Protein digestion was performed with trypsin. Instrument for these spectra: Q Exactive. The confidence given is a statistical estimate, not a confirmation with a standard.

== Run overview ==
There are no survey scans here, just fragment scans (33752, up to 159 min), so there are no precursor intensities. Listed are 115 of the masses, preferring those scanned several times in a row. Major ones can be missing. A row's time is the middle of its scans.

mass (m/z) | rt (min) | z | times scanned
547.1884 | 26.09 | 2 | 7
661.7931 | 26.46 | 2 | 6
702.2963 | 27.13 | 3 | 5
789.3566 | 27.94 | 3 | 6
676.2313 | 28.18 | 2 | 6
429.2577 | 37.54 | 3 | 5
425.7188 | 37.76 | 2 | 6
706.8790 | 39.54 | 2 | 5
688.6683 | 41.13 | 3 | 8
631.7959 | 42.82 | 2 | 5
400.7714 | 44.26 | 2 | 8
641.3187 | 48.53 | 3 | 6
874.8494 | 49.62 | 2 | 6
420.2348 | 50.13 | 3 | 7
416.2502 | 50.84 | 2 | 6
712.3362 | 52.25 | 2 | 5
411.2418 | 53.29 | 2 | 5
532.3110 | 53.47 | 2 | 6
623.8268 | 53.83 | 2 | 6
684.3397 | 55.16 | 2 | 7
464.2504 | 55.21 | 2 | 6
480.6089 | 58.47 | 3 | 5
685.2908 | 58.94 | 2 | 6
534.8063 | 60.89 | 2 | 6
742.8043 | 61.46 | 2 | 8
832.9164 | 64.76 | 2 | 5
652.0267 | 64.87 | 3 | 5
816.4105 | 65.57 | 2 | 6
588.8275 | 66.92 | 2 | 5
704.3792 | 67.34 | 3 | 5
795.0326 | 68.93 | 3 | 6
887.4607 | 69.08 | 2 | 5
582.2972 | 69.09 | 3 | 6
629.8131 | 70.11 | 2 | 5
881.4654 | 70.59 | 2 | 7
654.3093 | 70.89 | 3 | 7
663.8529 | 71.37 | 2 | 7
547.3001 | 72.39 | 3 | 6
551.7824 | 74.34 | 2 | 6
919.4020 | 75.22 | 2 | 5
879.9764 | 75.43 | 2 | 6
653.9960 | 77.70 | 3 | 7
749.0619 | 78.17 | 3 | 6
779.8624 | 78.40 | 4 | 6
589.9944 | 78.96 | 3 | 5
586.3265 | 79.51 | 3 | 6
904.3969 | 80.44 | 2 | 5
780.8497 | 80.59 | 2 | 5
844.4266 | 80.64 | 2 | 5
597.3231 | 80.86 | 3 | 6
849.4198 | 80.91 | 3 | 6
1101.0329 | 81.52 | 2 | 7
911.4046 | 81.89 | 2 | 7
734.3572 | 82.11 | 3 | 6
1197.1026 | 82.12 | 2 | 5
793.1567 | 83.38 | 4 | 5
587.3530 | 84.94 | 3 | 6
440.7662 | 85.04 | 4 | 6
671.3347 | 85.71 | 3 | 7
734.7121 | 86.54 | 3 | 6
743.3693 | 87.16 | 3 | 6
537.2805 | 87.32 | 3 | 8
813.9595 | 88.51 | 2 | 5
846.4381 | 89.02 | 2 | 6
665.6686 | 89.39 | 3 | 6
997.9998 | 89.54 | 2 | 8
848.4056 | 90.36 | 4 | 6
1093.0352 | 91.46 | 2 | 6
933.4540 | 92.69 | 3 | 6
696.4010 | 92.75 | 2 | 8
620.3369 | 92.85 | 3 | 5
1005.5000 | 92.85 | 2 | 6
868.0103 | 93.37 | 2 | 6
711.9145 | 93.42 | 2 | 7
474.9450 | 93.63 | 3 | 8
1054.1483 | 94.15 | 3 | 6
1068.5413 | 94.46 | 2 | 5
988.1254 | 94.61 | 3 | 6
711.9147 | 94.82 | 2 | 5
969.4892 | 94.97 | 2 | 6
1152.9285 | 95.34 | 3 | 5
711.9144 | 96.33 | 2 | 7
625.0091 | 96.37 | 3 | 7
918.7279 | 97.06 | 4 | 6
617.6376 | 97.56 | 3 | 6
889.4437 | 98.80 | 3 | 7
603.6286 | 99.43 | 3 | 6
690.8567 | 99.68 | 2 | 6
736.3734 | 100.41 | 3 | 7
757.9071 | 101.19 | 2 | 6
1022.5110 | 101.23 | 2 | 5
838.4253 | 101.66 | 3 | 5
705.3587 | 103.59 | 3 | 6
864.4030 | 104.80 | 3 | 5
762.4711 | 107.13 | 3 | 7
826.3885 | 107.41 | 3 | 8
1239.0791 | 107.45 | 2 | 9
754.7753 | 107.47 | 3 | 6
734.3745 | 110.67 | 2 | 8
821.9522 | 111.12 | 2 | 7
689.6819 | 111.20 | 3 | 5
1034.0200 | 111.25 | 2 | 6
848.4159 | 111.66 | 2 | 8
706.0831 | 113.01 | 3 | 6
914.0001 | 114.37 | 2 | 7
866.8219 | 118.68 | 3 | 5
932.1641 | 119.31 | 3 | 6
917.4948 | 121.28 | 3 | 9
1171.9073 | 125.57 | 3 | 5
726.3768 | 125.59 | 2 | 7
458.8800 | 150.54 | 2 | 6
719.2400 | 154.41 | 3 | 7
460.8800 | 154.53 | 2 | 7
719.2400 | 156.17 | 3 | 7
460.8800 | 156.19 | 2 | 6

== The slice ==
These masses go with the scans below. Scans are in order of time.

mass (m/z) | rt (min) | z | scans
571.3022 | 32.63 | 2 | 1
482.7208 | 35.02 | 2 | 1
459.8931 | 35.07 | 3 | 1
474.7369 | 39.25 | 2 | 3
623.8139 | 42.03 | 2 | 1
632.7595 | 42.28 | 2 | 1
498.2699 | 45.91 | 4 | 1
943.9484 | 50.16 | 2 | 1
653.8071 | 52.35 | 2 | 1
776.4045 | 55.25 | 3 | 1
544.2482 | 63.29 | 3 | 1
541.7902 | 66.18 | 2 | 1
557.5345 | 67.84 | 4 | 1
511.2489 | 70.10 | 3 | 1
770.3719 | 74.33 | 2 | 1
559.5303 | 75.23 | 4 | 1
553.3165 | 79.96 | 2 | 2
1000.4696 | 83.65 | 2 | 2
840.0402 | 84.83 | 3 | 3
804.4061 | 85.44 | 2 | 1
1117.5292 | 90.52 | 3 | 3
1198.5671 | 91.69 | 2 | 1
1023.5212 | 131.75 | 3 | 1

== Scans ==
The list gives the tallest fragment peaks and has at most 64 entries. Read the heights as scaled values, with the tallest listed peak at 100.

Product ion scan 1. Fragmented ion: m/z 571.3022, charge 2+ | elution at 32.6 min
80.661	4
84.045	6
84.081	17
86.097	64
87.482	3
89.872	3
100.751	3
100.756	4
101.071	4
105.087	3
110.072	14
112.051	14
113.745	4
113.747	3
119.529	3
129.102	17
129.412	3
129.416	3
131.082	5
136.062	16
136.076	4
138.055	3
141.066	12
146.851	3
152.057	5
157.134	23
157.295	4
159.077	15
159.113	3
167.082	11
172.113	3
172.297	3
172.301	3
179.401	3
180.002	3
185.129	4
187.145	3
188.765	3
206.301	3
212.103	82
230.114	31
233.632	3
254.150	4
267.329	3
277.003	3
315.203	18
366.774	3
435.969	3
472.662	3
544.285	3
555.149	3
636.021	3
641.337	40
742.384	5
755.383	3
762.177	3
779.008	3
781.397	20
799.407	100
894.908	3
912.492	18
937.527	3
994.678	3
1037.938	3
Leading candidate: ASAIGTPNTGPR (firm, 99%)
Peak identities:
* 544.285 = y5+
* 641.337 = y6+
* 742.384 = y7+
* 799.407 = y8+
* 912.492 = y9+
* 159.077 = b2+
* 230.114 = b3+
* 781.397 = y8-H2O+
* 141.066 = b2-H2O+
* 212.103 = b3-H2O+
* 131.082 = a2+
* 157.134 = internal AI-CO
* 185.129 = internal AI
* 86.097 = imm(L/I)

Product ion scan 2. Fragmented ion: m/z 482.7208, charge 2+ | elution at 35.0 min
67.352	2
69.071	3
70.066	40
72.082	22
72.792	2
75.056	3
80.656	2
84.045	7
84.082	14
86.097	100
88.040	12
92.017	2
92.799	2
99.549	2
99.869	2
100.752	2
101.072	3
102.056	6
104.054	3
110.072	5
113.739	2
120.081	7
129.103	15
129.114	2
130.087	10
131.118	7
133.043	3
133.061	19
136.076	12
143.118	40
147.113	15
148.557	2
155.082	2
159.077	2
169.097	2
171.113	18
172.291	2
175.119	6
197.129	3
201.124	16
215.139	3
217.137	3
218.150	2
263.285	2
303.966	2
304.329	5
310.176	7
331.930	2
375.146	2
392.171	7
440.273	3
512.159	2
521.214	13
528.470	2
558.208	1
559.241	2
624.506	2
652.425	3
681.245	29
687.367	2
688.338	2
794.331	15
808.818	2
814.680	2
Leading candidate: GIIC(cam)EC(cam)GR (good, 95%)
Peak identities:
* 175.119 = y1+
* 392.171 = y3+
* 521.214 = y4+
* 681.245 = y5+
* 794.331 = y6+
* 171.113 = b2+
* 375.146 = y3-NH3+
* 143.118 = a2+
* 84.045 = imm(E-H2O)
* 86.097 = imm(L/I)
* 102.056 = imm(E)
* 129.114 = imm(R)
* 133.043 = imm(C(cam))

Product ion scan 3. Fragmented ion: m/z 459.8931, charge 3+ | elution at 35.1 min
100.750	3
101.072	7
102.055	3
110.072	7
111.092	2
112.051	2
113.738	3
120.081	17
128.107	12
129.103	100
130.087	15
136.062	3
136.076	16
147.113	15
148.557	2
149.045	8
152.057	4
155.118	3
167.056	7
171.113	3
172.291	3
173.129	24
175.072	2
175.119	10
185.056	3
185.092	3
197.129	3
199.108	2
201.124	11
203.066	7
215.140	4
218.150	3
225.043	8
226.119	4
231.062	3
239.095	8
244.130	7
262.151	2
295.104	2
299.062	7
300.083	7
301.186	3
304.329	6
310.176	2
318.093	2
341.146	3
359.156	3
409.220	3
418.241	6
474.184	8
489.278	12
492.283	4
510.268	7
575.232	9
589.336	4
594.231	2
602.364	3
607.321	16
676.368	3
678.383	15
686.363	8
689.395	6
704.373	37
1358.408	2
Leading candidate: VTDDKDPPTFSR (firm, 98%)
Peak identities:
* 175.119 = y1+
* 262.151 = y2+
* 409.220 = y3+
* 510.268 = y4+
* 607.321 = y5+
* 704.373 = y6+
* 201.124 = b2+
* 686.363 = y6-H2O+
* 173.129 = a2+
* 359.156 = internal DDK
* 474.184 = internal DDKD
* 120.081 = imm(F)

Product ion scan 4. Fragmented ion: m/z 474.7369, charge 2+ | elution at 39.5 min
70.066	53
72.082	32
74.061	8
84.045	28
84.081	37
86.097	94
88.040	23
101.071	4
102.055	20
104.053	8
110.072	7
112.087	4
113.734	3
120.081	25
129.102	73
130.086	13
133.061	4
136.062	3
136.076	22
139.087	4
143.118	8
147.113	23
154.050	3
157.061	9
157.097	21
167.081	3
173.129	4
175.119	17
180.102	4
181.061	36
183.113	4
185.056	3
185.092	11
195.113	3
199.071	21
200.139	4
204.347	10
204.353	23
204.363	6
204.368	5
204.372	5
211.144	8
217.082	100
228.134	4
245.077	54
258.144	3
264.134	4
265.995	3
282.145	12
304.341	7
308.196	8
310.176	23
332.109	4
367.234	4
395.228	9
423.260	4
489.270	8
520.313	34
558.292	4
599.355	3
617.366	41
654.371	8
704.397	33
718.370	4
Leading candidate: DESPPLYK (firm, 99%)
Peak identities:
* 147.113 = y1+
* 310.176 = y2+
* 423.260 = y3+
* 520.313 = y4+
* 617.366 = y5+
* 704.397 = y6+
* 245.077 = b2+
* 332.109 = b3+
* 129.102 = y1-H2O+
* 130.086 = y1-NH3+
* 88.040 = a1+
* 217.082 = a2+
* 157.097 = internal SP-CO
* 167.081 = internal SP-H2O
* 185.092 = internal SP
* 195.113 = internal PP
* 211.144 = internal PL
* 264.134 = internal SPP-H2O
* 282.145 = internal SPP
* 308.196 = internal PPL
* 395.228 = internal SPPL
* 70.066 = imm(P)
* 84.045 = imm(E-H2O)
* 84.081 = imm(K-NH3)
* 86.097 = imm(L/I)
* 102.055 = imm(E)
* 136.076 = imm(Y)

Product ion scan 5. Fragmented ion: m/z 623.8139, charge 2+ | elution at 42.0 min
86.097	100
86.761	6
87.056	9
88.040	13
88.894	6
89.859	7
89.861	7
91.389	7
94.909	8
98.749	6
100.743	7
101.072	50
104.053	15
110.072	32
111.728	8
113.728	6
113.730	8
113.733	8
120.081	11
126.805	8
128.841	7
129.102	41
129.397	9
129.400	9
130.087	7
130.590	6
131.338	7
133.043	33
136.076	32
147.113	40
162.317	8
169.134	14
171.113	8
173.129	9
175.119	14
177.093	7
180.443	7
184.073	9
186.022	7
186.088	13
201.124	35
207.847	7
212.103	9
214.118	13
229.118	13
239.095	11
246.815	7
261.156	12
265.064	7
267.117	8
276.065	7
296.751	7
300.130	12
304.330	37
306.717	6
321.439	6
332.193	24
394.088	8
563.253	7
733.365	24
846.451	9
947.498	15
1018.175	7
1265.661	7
Leading candidate: NGQTLC(cam)QLANK (firm, 99%)
Peak identities:
* 147.113 = y1+
* 261.156 = y2+
* 332.193 = y3+
* 733.365 = y6+
* 846.451 = y7+
* 947.498 = y8+
* 300.130 = b3+
* 129.102 = y1-H2O+
* 130.087 = y1-NH3+
* 87.056 = a1+
* 86.097 = imm(L/I)
* 101.072 = imm(Q)
* 133.043 = imm(C(cam))

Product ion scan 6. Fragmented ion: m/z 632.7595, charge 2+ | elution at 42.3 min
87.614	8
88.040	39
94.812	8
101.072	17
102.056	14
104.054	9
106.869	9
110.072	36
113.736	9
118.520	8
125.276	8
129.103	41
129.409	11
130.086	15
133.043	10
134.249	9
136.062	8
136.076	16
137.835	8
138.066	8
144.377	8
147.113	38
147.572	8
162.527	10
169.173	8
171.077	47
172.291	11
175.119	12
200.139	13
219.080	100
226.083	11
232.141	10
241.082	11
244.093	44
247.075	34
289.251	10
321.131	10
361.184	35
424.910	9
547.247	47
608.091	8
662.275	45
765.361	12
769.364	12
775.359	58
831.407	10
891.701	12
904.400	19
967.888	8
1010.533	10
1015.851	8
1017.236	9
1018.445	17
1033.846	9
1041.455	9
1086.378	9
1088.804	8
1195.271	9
Leading candidate: DMNELDADEGR (firm, 99%)
Peak identities:
* 175.119 = y1+
* 232.141 = y2+
* 361.184 = y3+
* 547.247 = y5+
* 662.275 = y6+
* 775.359 = y7+
* 904.400 = y8+
* 1018.445 = y9+
* 247.075 = b2+
* 88.040 = a1+
* 219.080 = a2+
* 226.083 = internal NE-H2O
* 244.093 = internal NE
* 102.056 = imm(E)
* 104.054 = imm(M)

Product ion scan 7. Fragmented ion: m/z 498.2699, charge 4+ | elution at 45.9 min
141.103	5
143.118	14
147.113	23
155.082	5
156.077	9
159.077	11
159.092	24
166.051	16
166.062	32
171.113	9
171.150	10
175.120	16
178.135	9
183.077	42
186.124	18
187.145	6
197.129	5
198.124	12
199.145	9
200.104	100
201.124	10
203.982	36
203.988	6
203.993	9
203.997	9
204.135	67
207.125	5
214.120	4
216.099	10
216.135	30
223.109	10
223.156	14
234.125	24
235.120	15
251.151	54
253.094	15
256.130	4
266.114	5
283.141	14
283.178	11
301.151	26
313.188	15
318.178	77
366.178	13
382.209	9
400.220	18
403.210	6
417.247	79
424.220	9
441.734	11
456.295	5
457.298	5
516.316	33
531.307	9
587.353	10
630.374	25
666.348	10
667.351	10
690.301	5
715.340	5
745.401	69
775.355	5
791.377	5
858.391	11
Leading candidate: AQISKPAPHWEGTAVVNGK (firm, 99%)
Peak identities:
* 147.113 = y1+
* 204.135 = y2+
* 318.178 = y3+
* 417.247 = y4+
* 516.316 = y5+
* 587.353 = y6+
* 200.104 = b2+
* 313.188 = b3+
* 400.220 = b4+
* 186.124 = y2-H2O+
* 301.151 = y3-NH3+
* 183.077 = b2-NH3+
* 382.209 = b4-H2O+
* 143.118 = internal AV-CO
* 159.077 = internal GT
* 171.113 = internal AV
* 171.150 = internal VV-CO
* 198.124 = internal SK-H2O
* 199.145 = internal VV
* 201.124 = internal IS
* 207.125 = internal PH-CO
* 214.120 = internal VN
* 216.135 = internal SK
* 235.120 = internal PH
* 403.210 = internal PAPH
* 159.092 = imm(W)

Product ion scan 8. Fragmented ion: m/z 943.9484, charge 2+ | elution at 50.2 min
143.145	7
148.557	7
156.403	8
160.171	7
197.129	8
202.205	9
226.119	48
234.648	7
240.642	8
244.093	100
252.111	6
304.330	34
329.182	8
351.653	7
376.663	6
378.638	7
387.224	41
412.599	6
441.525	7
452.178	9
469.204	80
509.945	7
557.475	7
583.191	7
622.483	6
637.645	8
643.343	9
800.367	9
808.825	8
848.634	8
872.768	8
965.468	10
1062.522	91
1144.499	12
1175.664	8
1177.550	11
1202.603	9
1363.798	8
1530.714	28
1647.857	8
Leading candidate: GGEIPQQDPPHQDTPSAI (good, 90%)
Peak identities:
* 387.224 = y4+
* 965.468 = y9+
* 1062.522 = y10+
* 1177.550 = y11+
* 1530.714 = y14+
* 244.093 = b3+
* 226.119 = internal PQ
* 469.204 = internal PQQD

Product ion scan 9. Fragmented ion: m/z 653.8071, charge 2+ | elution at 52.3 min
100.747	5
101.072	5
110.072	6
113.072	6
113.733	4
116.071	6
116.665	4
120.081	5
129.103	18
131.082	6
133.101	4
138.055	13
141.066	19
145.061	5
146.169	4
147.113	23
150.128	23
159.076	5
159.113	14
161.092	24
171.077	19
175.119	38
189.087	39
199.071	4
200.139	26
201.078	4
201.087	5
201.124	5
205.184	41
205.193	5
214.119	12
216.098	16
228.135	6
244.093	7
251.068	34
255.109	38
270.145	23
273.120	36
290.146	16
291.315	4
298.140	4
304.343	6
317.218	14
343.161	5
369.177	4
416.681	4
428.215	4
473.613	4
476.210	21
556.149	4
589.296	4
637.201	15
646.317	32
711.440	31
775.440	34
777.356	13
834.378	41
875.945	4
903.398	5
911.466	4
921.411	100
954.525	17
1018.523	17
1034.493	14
Leading candidate: GTNLSGMGLGEDR (firm, 99%)
Peak identities:
* 175.119 = y1+
* 290.146 = y2+
* 476.210 = y4+
* 589.296 = y5+
* 646.317 = y6+
* 777.356 = y7+
* 834.378 = y8+
* 921.411 = y9+
* 1034.493 = y10+
* 159.076 = b2+
* 273.120 = b3+
* 903.398 = y9-H2O+
* 141.066 = b2-H2O+
* 255.109 = b3-H2O+
* 369.177 = b4-NH3+
* 131.082 = a2+
* 145.061 = internal SG
* 200.139 = internal NL-CO
* 201.124 = internal LS
* 216.098 = internal TN
* 228.135 = internal NL

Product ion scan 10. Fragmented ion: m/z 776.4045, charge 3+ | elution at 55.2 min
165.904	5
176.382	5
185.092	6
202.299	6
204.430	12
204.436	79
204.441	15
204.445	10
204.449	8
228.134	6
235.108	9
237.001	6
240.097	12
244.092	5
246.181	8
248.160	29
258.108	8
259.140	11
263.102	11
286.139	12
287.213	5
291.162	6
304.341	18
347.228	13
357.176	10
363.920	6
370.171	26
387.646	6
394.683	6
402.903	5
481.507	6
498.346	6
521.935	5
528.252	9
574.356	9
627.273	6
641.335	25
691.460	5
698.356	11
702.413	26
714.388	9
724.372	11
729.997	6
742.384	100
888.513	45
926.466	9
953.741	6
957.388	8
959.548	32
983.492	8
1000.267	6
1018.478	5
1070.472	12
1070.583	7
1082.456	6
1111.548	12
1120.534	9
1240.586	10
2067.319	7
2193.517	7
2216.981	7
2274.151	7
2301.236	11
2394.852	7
Leading candidate: RNQELTPSGQEQASVQNLVTK (firm, 99%)
Peak identities:
* 248.160 = y2+
* 347.228 = y3+
* 574.356 = y5+
* 702.413 = y6+
* 888.513 = y8+
* 959.548 = y9+
* 528.252 = b4+
* 641.335 = b5+
* 742.384 = b6+
* 926.466 = b8+
* 983.492 = b9+
* 1111.548 = b10+
* 1240.586 = b11+
* 1070.583 = y10-NH3+
* 724.372 = b6-H2O+
* 714.388 = a6+
* 185.092 = internal PS
* 228.134 = internal VQ
* 240.097 = internal QE-H2O
* 258.108 = internal QE
* 286.139 = internal TPS
* 370.171 = internal PSGQ
* 627.273 = internal PSGQEQ

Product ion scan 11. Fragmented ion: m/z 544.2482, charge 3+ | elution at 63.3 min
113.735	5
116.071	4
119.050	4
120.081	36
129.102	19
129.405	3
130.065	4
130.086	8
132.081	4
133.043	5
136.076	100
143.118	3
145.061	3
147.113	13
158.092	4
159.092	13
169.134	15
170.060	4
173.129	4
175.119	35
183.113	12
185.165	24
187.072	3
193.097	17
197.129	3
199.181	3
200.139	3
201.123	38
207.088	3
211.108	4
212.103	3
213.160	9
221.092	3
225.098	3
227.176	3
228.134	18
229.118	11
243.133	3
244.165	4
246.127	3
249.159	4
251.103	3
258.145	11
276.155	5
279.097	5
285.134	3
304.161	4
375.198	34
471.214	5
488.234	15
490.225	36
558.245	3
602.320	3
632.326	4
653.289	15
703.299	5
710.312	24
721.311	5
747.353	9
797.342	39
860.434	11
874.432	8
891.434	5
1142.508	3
Leading candidate: WFHSYISGYDAER (firm, 99%)
Peak identities:
* 175.119 = y1+
* 304.161 = y2+
* 375.198 = y3+
* 490.225 = y4+
* 653.289 = y5+
* 710.312 = y6+
* 797.342 = y7+
* 471.214 = b3+
* 558.245 = b4+
* 721.311 = b5+
* 158.092 = y1-NH3+
* 1142.508 = y10-H2O+
* 703.299 = b5-H2O+
* 145.061 = internal SG
* 173.129 = internal IS-CO
* 183.113 = internal IS-H2O
* 187.072 = internal DA
* 193.097 = internal GY-CO
* 201.123 = internal IS
* 207.088 = internal HS-H2O
* 221.092 = internal GY
* 225.098 = internal HS
* 251.103 = internal SY
* 258.145 = internal ISG
* 279.097 = internal YD
* 285.134 = internal FH
* 120.081 = imm(F)
* 136.076 = imm(Y)
* 159.092 = imm(W)

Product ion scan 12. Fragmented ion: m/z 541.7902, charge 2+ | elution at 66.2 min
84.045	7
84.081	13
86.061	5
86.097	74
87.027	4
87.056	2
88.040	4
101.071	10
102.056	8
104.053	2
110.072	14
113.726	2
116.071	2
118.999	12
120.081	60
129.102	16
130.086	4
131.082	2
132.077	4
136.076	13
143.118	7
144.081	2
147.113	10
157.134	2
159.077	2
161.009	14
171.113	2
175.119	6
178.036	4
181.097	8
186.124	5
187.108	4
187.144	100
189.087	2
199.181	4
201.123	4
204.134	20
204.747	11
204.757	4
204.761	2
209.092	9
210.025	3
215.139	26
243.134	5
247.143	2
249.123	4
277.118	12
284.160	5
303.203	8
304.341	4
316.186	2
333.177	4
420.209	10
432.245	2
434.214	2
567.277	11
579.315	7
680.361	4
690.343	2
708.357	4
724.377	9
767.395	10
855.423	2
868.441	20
Leading candidate: TLTSIFSEGK (firm, 99%)
Peak identities:
* 147.113 = y1+
* 204.134 = y2+
* 333.177 = y3+
* 420.209 = y4+
* 567.277 = y5+
* 680.361 = y6+
* 767.395 = y7+
* 868.441 = y8+
* 215.139 = b2+
* 316.186 = b3+
* 129.102 = y1-H2O+
* 130.086 = y1-NH3+
* 186.124 = y2-H2O+
* 187.108 = y2-NH3+
* 187.144 = a2+
* 189.087 = internal TS
* 201.123 = internal SI
* 84.045 = imm(E-H2O)
* 84.081 = imm(K-NH3)
* 86.097 = imm(L/I)
* 102.056 = imm(E)
* 120.081 = imm(F)

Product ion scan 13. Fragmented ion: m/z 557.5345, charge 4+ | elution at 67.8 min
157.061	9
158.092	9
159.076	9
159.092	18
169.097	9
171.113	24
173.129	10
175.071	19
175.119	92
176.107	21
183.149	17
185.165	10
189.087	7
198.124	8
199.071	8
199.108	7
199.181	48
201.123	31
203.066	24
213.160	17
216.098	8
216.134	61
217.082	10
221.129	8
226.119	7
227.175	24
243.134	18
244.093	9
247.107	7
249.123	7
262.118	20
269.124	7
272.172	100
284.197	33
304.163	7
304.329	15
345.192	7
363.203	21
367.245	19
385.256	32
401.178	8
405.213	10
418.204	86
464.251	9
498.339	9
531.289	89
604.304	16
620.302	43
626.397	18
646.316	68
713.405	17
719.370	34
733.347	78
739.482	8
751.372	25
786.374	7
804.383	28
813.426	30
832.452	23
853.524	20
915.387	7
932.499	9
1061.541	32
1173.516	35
Leading candidate: SKFTPLRPYEGFASDLNER (firm, 99%)
Peak identities:
* 175.119 = y1+
* 304.163 = y2+
* 418.204 = y3+
* 531.289 = y4+
* 646.316 = y5+
* 733.347 = y6+
* 804.383 = y7+
* 216.134 = b2+
* 363.203 = b3+
* 464.251 = b4+
* 158.092 = y1-NH3+
* 401.178 = y3-NH3+
* 786.374 = y7-H2O+
* 1061.541 = y18-H2O++
* 198.124 = b2-H2O+
* 199.108 = b2-NH3+
* 345.192 = b3-H2O+
* 159.076 = internal AS
* 175.071 = internal SD-CO
* 203.066 = internal SD
* 216.098 = internal NE-CO
* 221.129 = internal FT-CO
* 244.093 = internal NE
* 249.123 = internal FT
* 367.245 = internal PLR

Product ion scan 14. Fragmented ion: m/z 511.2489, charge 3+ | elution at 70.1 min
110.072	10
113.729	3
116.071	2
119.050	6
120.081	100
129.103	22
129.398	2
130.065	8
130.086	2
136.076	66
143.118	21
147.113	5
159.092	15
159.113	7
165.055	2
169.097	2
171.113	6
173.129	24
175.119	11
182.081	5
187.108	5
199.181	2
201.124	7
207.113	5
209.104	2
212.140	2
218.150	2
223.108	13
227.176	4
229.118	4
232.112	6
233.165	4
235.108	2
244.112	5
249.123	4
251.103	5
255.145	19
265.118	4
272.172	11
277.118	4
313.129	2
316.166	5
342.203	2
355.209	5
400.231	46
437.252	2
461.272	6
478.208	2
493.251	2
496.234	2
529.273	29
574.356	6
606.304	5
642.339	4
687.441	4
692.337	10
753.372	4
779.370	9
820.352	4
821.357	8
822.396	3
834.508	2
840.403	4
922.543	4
Leading candidate: KFGSWFSYEGAPR (firm, 99%)
Peak identities:
* 175.119 = y1+
* 272.172 = y2+
* 400.231 = y4+
* 529.273 = y5+
* 692.337 = y6+
* 779.370 = y7+
* 606.304 = b5+
* 753.372 = b6+
* 840.403 = b7+
* 255.145 = y2-NH3+
* 316.166 = b3-NH3+
* 822.396 = b7-H2O+
* 169.097 = internal AP
* 207.113 = internal FS-CO
* 223.108 = internal SY-CO
* 235.108 = internal FS
* 251.103 = internal SY
* 478.208 = internal FGSW
* 120.081 = imm(F)
* 136.076 = imm(Y)
* 159.092 = imm(W)
Likely also present: VSFLLSQVK, charge 2, m/z 510.81; its peaks: y1+ 147.113, b2+ 187.108, y4+ 461.272, y5+ 574.356, y6+ 687.441, y7+ 834.508

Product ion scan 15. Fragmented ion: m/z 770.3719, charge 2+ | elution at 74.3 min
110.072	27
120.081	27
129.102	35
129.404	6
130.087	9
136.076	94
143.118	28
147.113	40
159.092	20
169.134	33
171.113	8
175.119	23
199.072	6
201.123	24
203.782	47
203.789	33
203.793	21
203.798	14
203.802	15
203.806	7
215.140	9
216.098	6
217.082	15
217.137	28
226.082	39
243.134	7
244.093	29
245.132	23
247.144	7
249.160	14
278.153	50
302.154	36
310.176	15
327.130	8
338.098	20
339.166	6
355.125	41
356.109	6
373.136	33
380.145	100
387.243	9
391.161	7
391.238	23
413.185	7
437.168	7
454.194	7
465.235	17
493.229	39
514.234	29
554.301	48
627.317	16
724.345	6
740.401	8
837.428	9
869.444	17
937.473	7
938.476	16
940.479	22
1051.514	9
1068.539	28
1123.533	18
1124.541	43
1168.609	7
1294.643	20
Leading candidate: ENEVQAELLTCYK (firm, 99%)
Peak identities:
* 147.113 = y1+
* 310.176 = y2+
* 413.185 = y3+
* 514.234 = y4+
* 627.317 = y5+
* 740.401 = y6+
* 869.444 = y7+
* 940.479 = y8+
* 1068.539 = y9+
* 244.093 = b2+
* 373.136 = b3+
* 129.102 = y1-H2O+
* 130.087 = y1-NH3+
* 1051.514 = y9-NH3+
* 226.082 = b2-H2O+
* 355.125 = b3-H2O+
* 356.109 = b3-NH3+
* 454.194 = b4-H2O+
* 216.098 = a2+
* 136.076 = imm(Y)

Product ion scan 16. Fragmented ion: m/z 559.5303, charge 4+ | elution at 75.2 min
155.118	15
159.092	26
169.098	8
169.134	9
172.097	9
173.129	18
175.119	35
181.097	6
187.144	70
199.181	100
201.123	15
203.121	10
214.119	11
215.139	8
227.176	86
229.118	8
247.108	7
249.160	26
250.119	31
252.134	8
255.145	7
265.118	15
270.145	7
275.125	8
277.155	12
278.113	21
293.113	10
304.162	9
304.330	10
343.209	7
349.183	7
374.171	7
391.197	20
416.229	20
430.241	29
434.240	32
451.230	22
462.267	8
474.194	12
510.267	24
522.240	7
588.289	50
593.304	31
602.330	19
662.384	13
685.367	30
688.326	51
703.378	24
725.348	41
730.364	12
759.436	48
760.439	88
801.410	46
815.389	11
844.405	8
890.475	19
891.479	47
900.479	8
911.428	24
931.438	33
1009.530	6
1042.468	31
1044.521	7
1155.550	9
Leading candidate: KGFTPATVNYLMWHHFER via the M+1 peak (firm, 99%)
Peak identities:
* 175.119 = y1+
* 304.162 = y2+
* 451.230 = y3+
* 588.289 = y4+
* 725.348 = y5+
* 911.428 = y6+
* 1042.468 = y7+
* 1155.550 = y8+
* 434.240 = b4+
* 602.330 = b6+
* 703.378 = b7+
* 169.098 = b2-NH3+
* 416.229 = b4-H2O+
* 685.367 = b7-H2O+
* 252.134 = internal TPA-H2O
* 270.145 = internal TPA
* 391.197 = internal NYL
* 522.240 = internal NYLM
* 159.092 = imm(W)

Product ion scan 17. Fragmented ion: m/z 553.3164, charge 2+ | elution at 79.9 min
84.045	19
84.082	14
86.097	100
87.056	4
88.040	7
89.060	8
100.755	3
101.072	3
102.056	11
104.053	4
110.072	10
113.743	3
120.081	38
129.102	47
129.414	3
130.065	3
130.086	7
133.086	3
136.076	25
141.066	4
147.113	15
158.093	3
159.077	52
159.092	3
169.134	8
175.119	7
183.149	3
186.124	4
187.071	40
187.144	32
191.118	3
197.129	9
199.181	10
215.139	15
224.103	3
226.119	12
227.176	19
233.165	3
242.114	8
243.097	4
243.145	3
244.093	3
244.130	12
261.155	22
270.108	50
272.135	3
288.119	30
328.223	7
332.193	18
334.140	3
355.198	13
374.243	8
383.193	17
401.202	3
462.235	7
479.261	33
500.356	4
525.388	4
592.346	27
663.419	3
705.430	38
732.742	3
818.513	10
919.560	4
Leading candidate: DATLLIFANK (firm, 99%)
Peak identities:
* 147.113 = y1+
* 261.155 = y2+
* 332.193 = y3+
* 479.261 = y4+
* 592.346 = y5+
* 705.430 = y6+
* 818.513 = y7+
* 919.560 = y8+
* 187.071 = b2+
* 288.119 = b3+
* 401.202 = b4+
* 129.102 = y1-H2O+
* 130.086 = y1-NH3+
* 243.145 = y2-H2O+
* 244.130 = y2-NH3+
* 462.235 = y4-NH3+
* 270.108 = b3-H2O+
* 383.193 = b4-H2O+
* 88.040 = a1+
* 159.077 = a2+
* 187.144 = internal TL-CO
* 197.129 = internal TL-H2O
* 199.181 = internal LL-CO
* 215.139 = internal TL
* 227.176 = internal LL
* 328.223 = internal TLL
* 374.243 = internal LIF
* 84.082 = imm(K-NH3)
* 86.097 = imm(L/I)
* 87.056 = imm(N)
* 120.081 = imm(F)

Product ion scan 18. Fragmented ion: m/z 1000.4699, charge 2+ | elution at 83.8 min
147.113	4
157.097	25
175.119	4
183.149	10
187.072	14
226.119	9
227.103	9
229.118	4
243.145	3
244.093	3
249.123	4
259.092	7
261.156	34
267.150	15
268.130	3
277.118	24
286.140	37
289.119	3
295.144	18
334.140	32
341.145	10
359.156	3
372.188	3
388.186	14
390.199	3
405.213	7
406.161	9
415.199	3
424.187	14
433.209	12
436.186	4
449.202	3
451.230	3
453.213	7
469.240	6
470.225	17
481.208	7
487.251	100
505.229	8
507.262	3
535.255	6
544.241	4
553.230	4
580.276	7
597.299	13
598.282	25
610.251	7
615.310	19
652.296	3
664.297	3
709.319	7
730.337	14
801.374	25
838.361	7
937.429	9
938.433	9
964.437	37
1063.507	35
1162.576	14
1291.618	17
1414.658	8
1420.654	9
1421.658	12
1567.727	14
Leading candidate: VGEFFEEVVYADQPENK (fair, 75%)
Peak identities:
* 147.113 = y1+
* 261.156 = y2+
* 390.199 = y3+
* 487.251 = y4+
* 615.310 = y5+
* 730.337 = y6+
* 801.374 = y7+
* 964.437 = y8+
* 1063.507 = y9+
* 1162.576 = y10+
* 1291.618 = y11+
* 1420.654 = y12+
* 1567.727 = y13+
* 157.097 = b2+
* 286.140 = b3+
* 433.209 = b4+
* 580.276 = b5+
* 709.319 = b6+
* 838.361 = b7+
* 937.429 = b8+
* 243.145 = y2-H2O+
* 372.188 = y3-H2O+
* 469.240 = y4-H2O+
* 470.225 = y4-NH3+
* 597.299 = y5-H2O+
* 598.282 = y5-NH3+
* 268.130 = b3-H2O+
* 415.199 = b4-H2O+
* 405.213 = a4+
* 187.072 = internal GE
* 226.119 = internal QP
* 227.103 = internal PE
* 229.118 = internal EV
* 244.093 = internal DQ
* 249.123 = internal EF-CO
* 259.092 = internal EE
* 267.150 = internal FF-CO
* 277.118 = internal EF
* 295.144 = internal FF
* 334.140 = internal GEF
* 341.145 = internal DQP
* 406.161 = internal FEE
* 424.187 = internal EFF
* 449.202 = internal VYAD
* 481.208 = internal GEFF
* 505.229 = internal FEEV
* 553.230 = internal EFFE
* 938.433 = b8+ 13C
* 1421.658 = y12+ 13C

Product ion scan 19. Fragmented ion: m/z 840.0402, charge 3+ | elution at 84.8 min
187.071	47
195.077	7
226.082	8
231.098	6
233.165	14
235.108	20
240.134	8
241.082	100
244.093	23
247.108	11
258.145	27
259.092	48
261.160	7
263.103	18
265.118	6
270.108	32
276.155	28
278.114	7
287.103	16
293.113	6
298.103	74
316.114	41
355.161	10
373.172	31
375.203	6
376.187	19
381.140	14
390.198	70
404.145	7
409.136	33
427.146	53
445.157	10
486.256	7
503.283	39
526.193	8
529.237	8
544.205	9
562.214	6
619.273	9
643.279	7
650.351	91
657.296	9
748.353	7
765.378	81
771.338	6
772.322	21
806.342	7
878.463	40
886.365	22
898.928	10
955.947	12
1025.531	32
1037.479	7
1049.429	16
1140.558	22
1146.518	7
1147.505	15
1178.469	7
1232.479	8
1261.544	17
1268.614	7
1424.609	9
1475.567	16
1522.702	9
Leading candidate: EGEEYNGGREEQDFIDFLNEK (firm, 99%)
Peak identities:
* 276.155 = y2+
* 390.198 = y3+
* 503.283 = y4+
* 650.351 = y5+
* 765.378 = y6+
* 878.463 = y7+
* 1025.531 = y8+
* 1140.558 = y9+
* 1268.614 = y10+
* 898.928 = y15++
* 955.947 = y16++
* 1037.479 = y17++
* 187.071 = b2+
* 316.114 = b3+
* 445.157 = b4+
* 258.145 = y2-H2O+
* 373.172 = y3-NH3+
* 486.256 = y4-NH3+
* 748.353 = y6-NH3+
* 298.103 = b3-H2O+
* 427.146 = b4-H2O+
* 1232.479 = b11-H2O+
* 1475.567 = b13-H2O+
* 231.098 = internal EE-CO
* 233.165 = internal FI-CO
* 235.108 = internal DF-CO
* 241.082 = internal EE-H2O
* 244.093 = internal QD
* 259.092 = internal EE
* 261.160 = internal FI
* 263.103 = internal DF
* 265.118 = internal EY-CO
* 278.114 = internal YN
* 293.113 = internal EY
* 375.203 = internal FLN
* 376.187 = internal DFI

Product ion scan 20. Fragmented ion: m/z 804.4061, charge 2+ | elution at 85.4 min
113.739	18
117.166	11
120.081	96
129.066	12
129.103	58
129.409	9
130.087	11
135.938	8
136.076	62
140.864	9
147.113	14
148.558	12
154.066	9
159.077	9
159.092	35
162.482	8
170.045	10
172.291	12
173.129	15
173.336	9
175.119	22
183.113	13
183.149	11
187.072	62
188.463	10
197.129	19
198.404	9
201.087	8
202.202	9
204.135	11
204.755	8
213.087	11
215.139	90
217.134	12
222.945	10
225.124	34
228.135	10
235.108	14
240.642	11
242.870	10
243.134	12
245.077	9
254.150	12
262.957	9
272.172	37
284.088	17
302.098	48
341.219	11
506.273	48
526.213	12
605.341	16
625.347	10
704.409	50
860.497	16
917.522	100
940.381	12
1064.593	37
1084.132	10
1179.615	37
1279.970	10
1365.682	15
Leading candidate: EIGEDFGGVVVSFPR (firm, 99%)
Peak identities:
* 175.119 = y1+
* 272.172 = y2+
* 506.273 = y4+
* 605.341 = y5+
* 704.409 = y6+
* 860.497 = y8+
* 917.522 = y9+
* 1064.593 = y10+
* 1179.615 = y11+
* 1365.682 = y13+
* 243.134 = b2+
* 225.124 = b2-H2O+
* 526.213 = b5-H2O+
* 215.139 = a2+
* 159.077 = internal GE-CO
* 187.072 = internal GE
* 235.108 = internal SF
* 245.077 = internal ED
* 284.088 = internal GED-H2O
* 302.098 = internal GED
* 120.081 = imm(F)

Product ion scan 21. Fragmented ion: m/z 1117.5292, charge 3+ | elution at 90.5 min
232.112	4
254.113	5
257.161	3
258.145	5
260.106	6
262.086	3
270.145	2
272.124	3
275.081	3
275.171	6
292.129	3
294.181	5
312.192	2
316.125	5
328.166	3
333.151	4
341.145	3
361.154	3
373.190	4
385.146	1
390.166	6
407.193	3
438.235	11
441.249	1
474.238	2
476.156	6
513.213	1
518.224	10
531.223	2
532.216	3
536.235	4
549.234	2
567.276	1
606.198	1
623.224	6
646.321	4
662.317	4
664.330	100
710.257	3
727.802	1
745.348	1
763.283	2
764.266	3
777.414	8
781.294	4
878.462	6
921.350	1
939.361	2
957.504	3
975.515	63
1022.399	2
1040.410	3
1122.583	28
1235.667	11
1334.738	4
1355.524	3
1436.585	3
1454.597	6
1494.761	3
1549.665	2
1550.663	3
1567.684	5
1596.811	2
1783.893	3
Leading candidate: SNNC(cam)FSAGTTGSGNVISTTC(cam)VLFPTIPEYQK (firm, 99%)
Peak identities:
* 275.171 = y2+
* 438.235 = y3+
* 567.276 = y4+
* 664.330 = y5+
* 777.414 = y6+
* 878.462 = y7+
* 975.515 = y8+
* 1122.583 = y9+
* 1235.667 = y10+
* 1334.738 = y11+
* 1494.761 = y12+
* 1783.893 = y15+
* 316.125 = b3+
* 476.156 = b4+
* 623.224 = b5+
* 710.257 = b6+
* 781.294 = b7+
* 939.361 = b9+
* 1040.410 = b10+
* 1355.524 = b14+
* 1454.597 = b15+
* 1567.684 = b16+
* 257.161 = y2-H2O+
* 258.145 = y2-NH3+
* 646.321 = y5-H2O+
* 957.504 = y8-H2O+
* 606.198 = b5-NH3+
* 763.283 = b7-H2O+
* 764.266 = b7-NH3+
* 921.350 = b9-H2O+
* 1022.399 = b10-H2O+
* 1436.585 = b15-H2O+
* 1549.665 = b16-H2O+
* 1550.663 = b16-NH3+
* 232.112 = internal C(cam)V-CO
* 260.106 = internal C(cam)V
* 262.086 = internal TC(cam)
* 275.081 = internal NC(cam)
* 292.129 = internal YQ
* 294.181 = internal PTI-H2O
* 312.192 = internal PTI
* 361.154 = internal TC(cam)V
* 373.190 = internal C(cam)VL
* 390.166 = internal PEY
* 474.238 = internal TC(cam)VL
* 518.224 = internal PEYQ

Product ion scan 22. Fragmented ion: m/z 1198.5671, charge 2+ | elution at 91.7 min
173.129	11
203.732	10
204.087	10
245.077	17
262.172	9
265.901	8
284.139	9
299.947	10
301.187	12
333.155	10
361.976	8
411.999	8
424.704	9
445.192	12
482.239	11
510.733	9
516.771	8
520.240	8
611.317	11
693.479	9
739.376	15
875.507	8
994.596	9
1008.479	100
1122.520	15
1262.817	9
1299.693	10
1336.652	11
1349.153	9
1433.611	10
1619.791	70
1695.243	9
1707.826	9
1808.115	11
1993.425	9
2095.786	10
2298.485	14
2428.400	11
Leading candidate: SLDEFGQPWTLNPGDGAFYGPK (good, 90%)
Peak identities:
* 301.187 = y3+
* 611.317 = y5+
* 739.376 = y7+
* 1008.479 = y10+
* 1122.520 = y11+
* 1336.652 = y13+
* 1619.791 = y15+
* 445.192 = b4+
* 173.129 = a2+
* 245.077 = internal DE
* 284.139 = internal PW
* 333.155 = internal FGQ

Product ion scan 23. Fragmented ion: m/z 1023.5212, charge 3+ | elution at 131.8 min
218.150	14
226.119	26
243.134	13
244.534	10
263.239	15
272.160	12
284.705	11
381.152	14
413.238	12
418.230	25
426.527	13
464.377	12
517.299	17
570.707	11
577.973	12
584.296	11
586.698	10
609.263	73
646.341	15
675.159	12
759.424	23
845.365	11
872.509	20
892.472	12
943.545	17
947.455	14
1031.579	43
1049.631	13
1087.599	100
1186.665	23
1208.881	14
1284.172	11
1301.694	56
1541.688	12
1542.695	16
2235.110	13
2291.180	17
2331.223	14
Leading candidate: AGHDLDPQLSDYASALLDVGSALIEVAEAK (good, 90%)
Peak identities:
* 218.150 = y2+
* 418.230 = y4+
* 517.299 = y5+
* 646.341 = y6+
* 759.424 = y7+
* 872.509 = y8+
* 943.545 = y9+
* 1087.599 = y11+
* 1186.665 = y12+
* 1301.694 = y13+
* 381.152 = b4+
* 609.263 = b6+
* 947.455 = b9+
* 1541.688 = b15+
* 226.119 = internal PQ
* 243.134 = internal IE
* 272.160 = internal SAL
* 413.238 = internal ALLD
* 1542.695 = b15+ 13C

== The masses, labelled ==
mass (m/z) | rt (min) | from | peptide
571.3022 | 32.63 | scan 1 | ASAIGTPNTGPR
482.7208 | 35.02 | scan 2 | GIIC(cam)EC(cam)GR
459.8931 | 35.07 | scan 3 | VTDDKDPPTFSR
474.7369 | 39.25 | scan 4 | DESPPLYK
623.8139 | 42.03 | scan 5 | NGQTLC(cam)QLANK
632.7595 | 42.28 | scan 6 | DMNELDADEGR
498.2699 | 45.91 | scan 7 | AQISKPAPHWEGTAVVNGK
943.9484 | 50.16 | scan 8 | GGEIPQQDPPHQDTPSAI
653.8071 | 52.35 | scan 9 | GTNLSGMGLGEDR
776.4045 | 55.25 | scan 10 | RNQELTPSGQEQASVQNLVTK
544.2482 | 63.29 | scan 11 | WFHSYISGYDAER
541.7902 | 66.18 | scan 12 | TLTSIFSEGK
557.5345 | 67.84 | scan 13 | SKFTPLRPYEGFASDLNER
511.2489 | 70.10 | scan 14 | KFGSWFSYEGAPR
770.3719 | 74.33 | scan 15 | ENEVQAELLTCYK
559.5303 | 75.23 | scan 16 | KGFTPATVNYLMWHHFER via the M+1 peak
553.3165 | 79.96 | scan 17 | DATLLIFANK
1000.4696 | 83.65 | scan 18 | VGEFFEEVVYADQPENK (uncertain)
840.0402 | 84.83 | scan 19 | EGEEYNGGREEQDFIDFLNEK
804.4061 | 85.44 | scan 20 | EIGEDFGGVVVSFPR
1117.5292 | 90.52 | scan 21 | SNNC(cam)FSAGTTGSGNVISTTC(cam)VLFPTIPEYQK
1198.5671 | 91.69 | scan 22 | SLDEFGQPWTLNPGDGAFYGPK
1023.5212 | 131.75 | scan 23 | AGHDLDPQLSDYASALLDVGSALIEVAEAK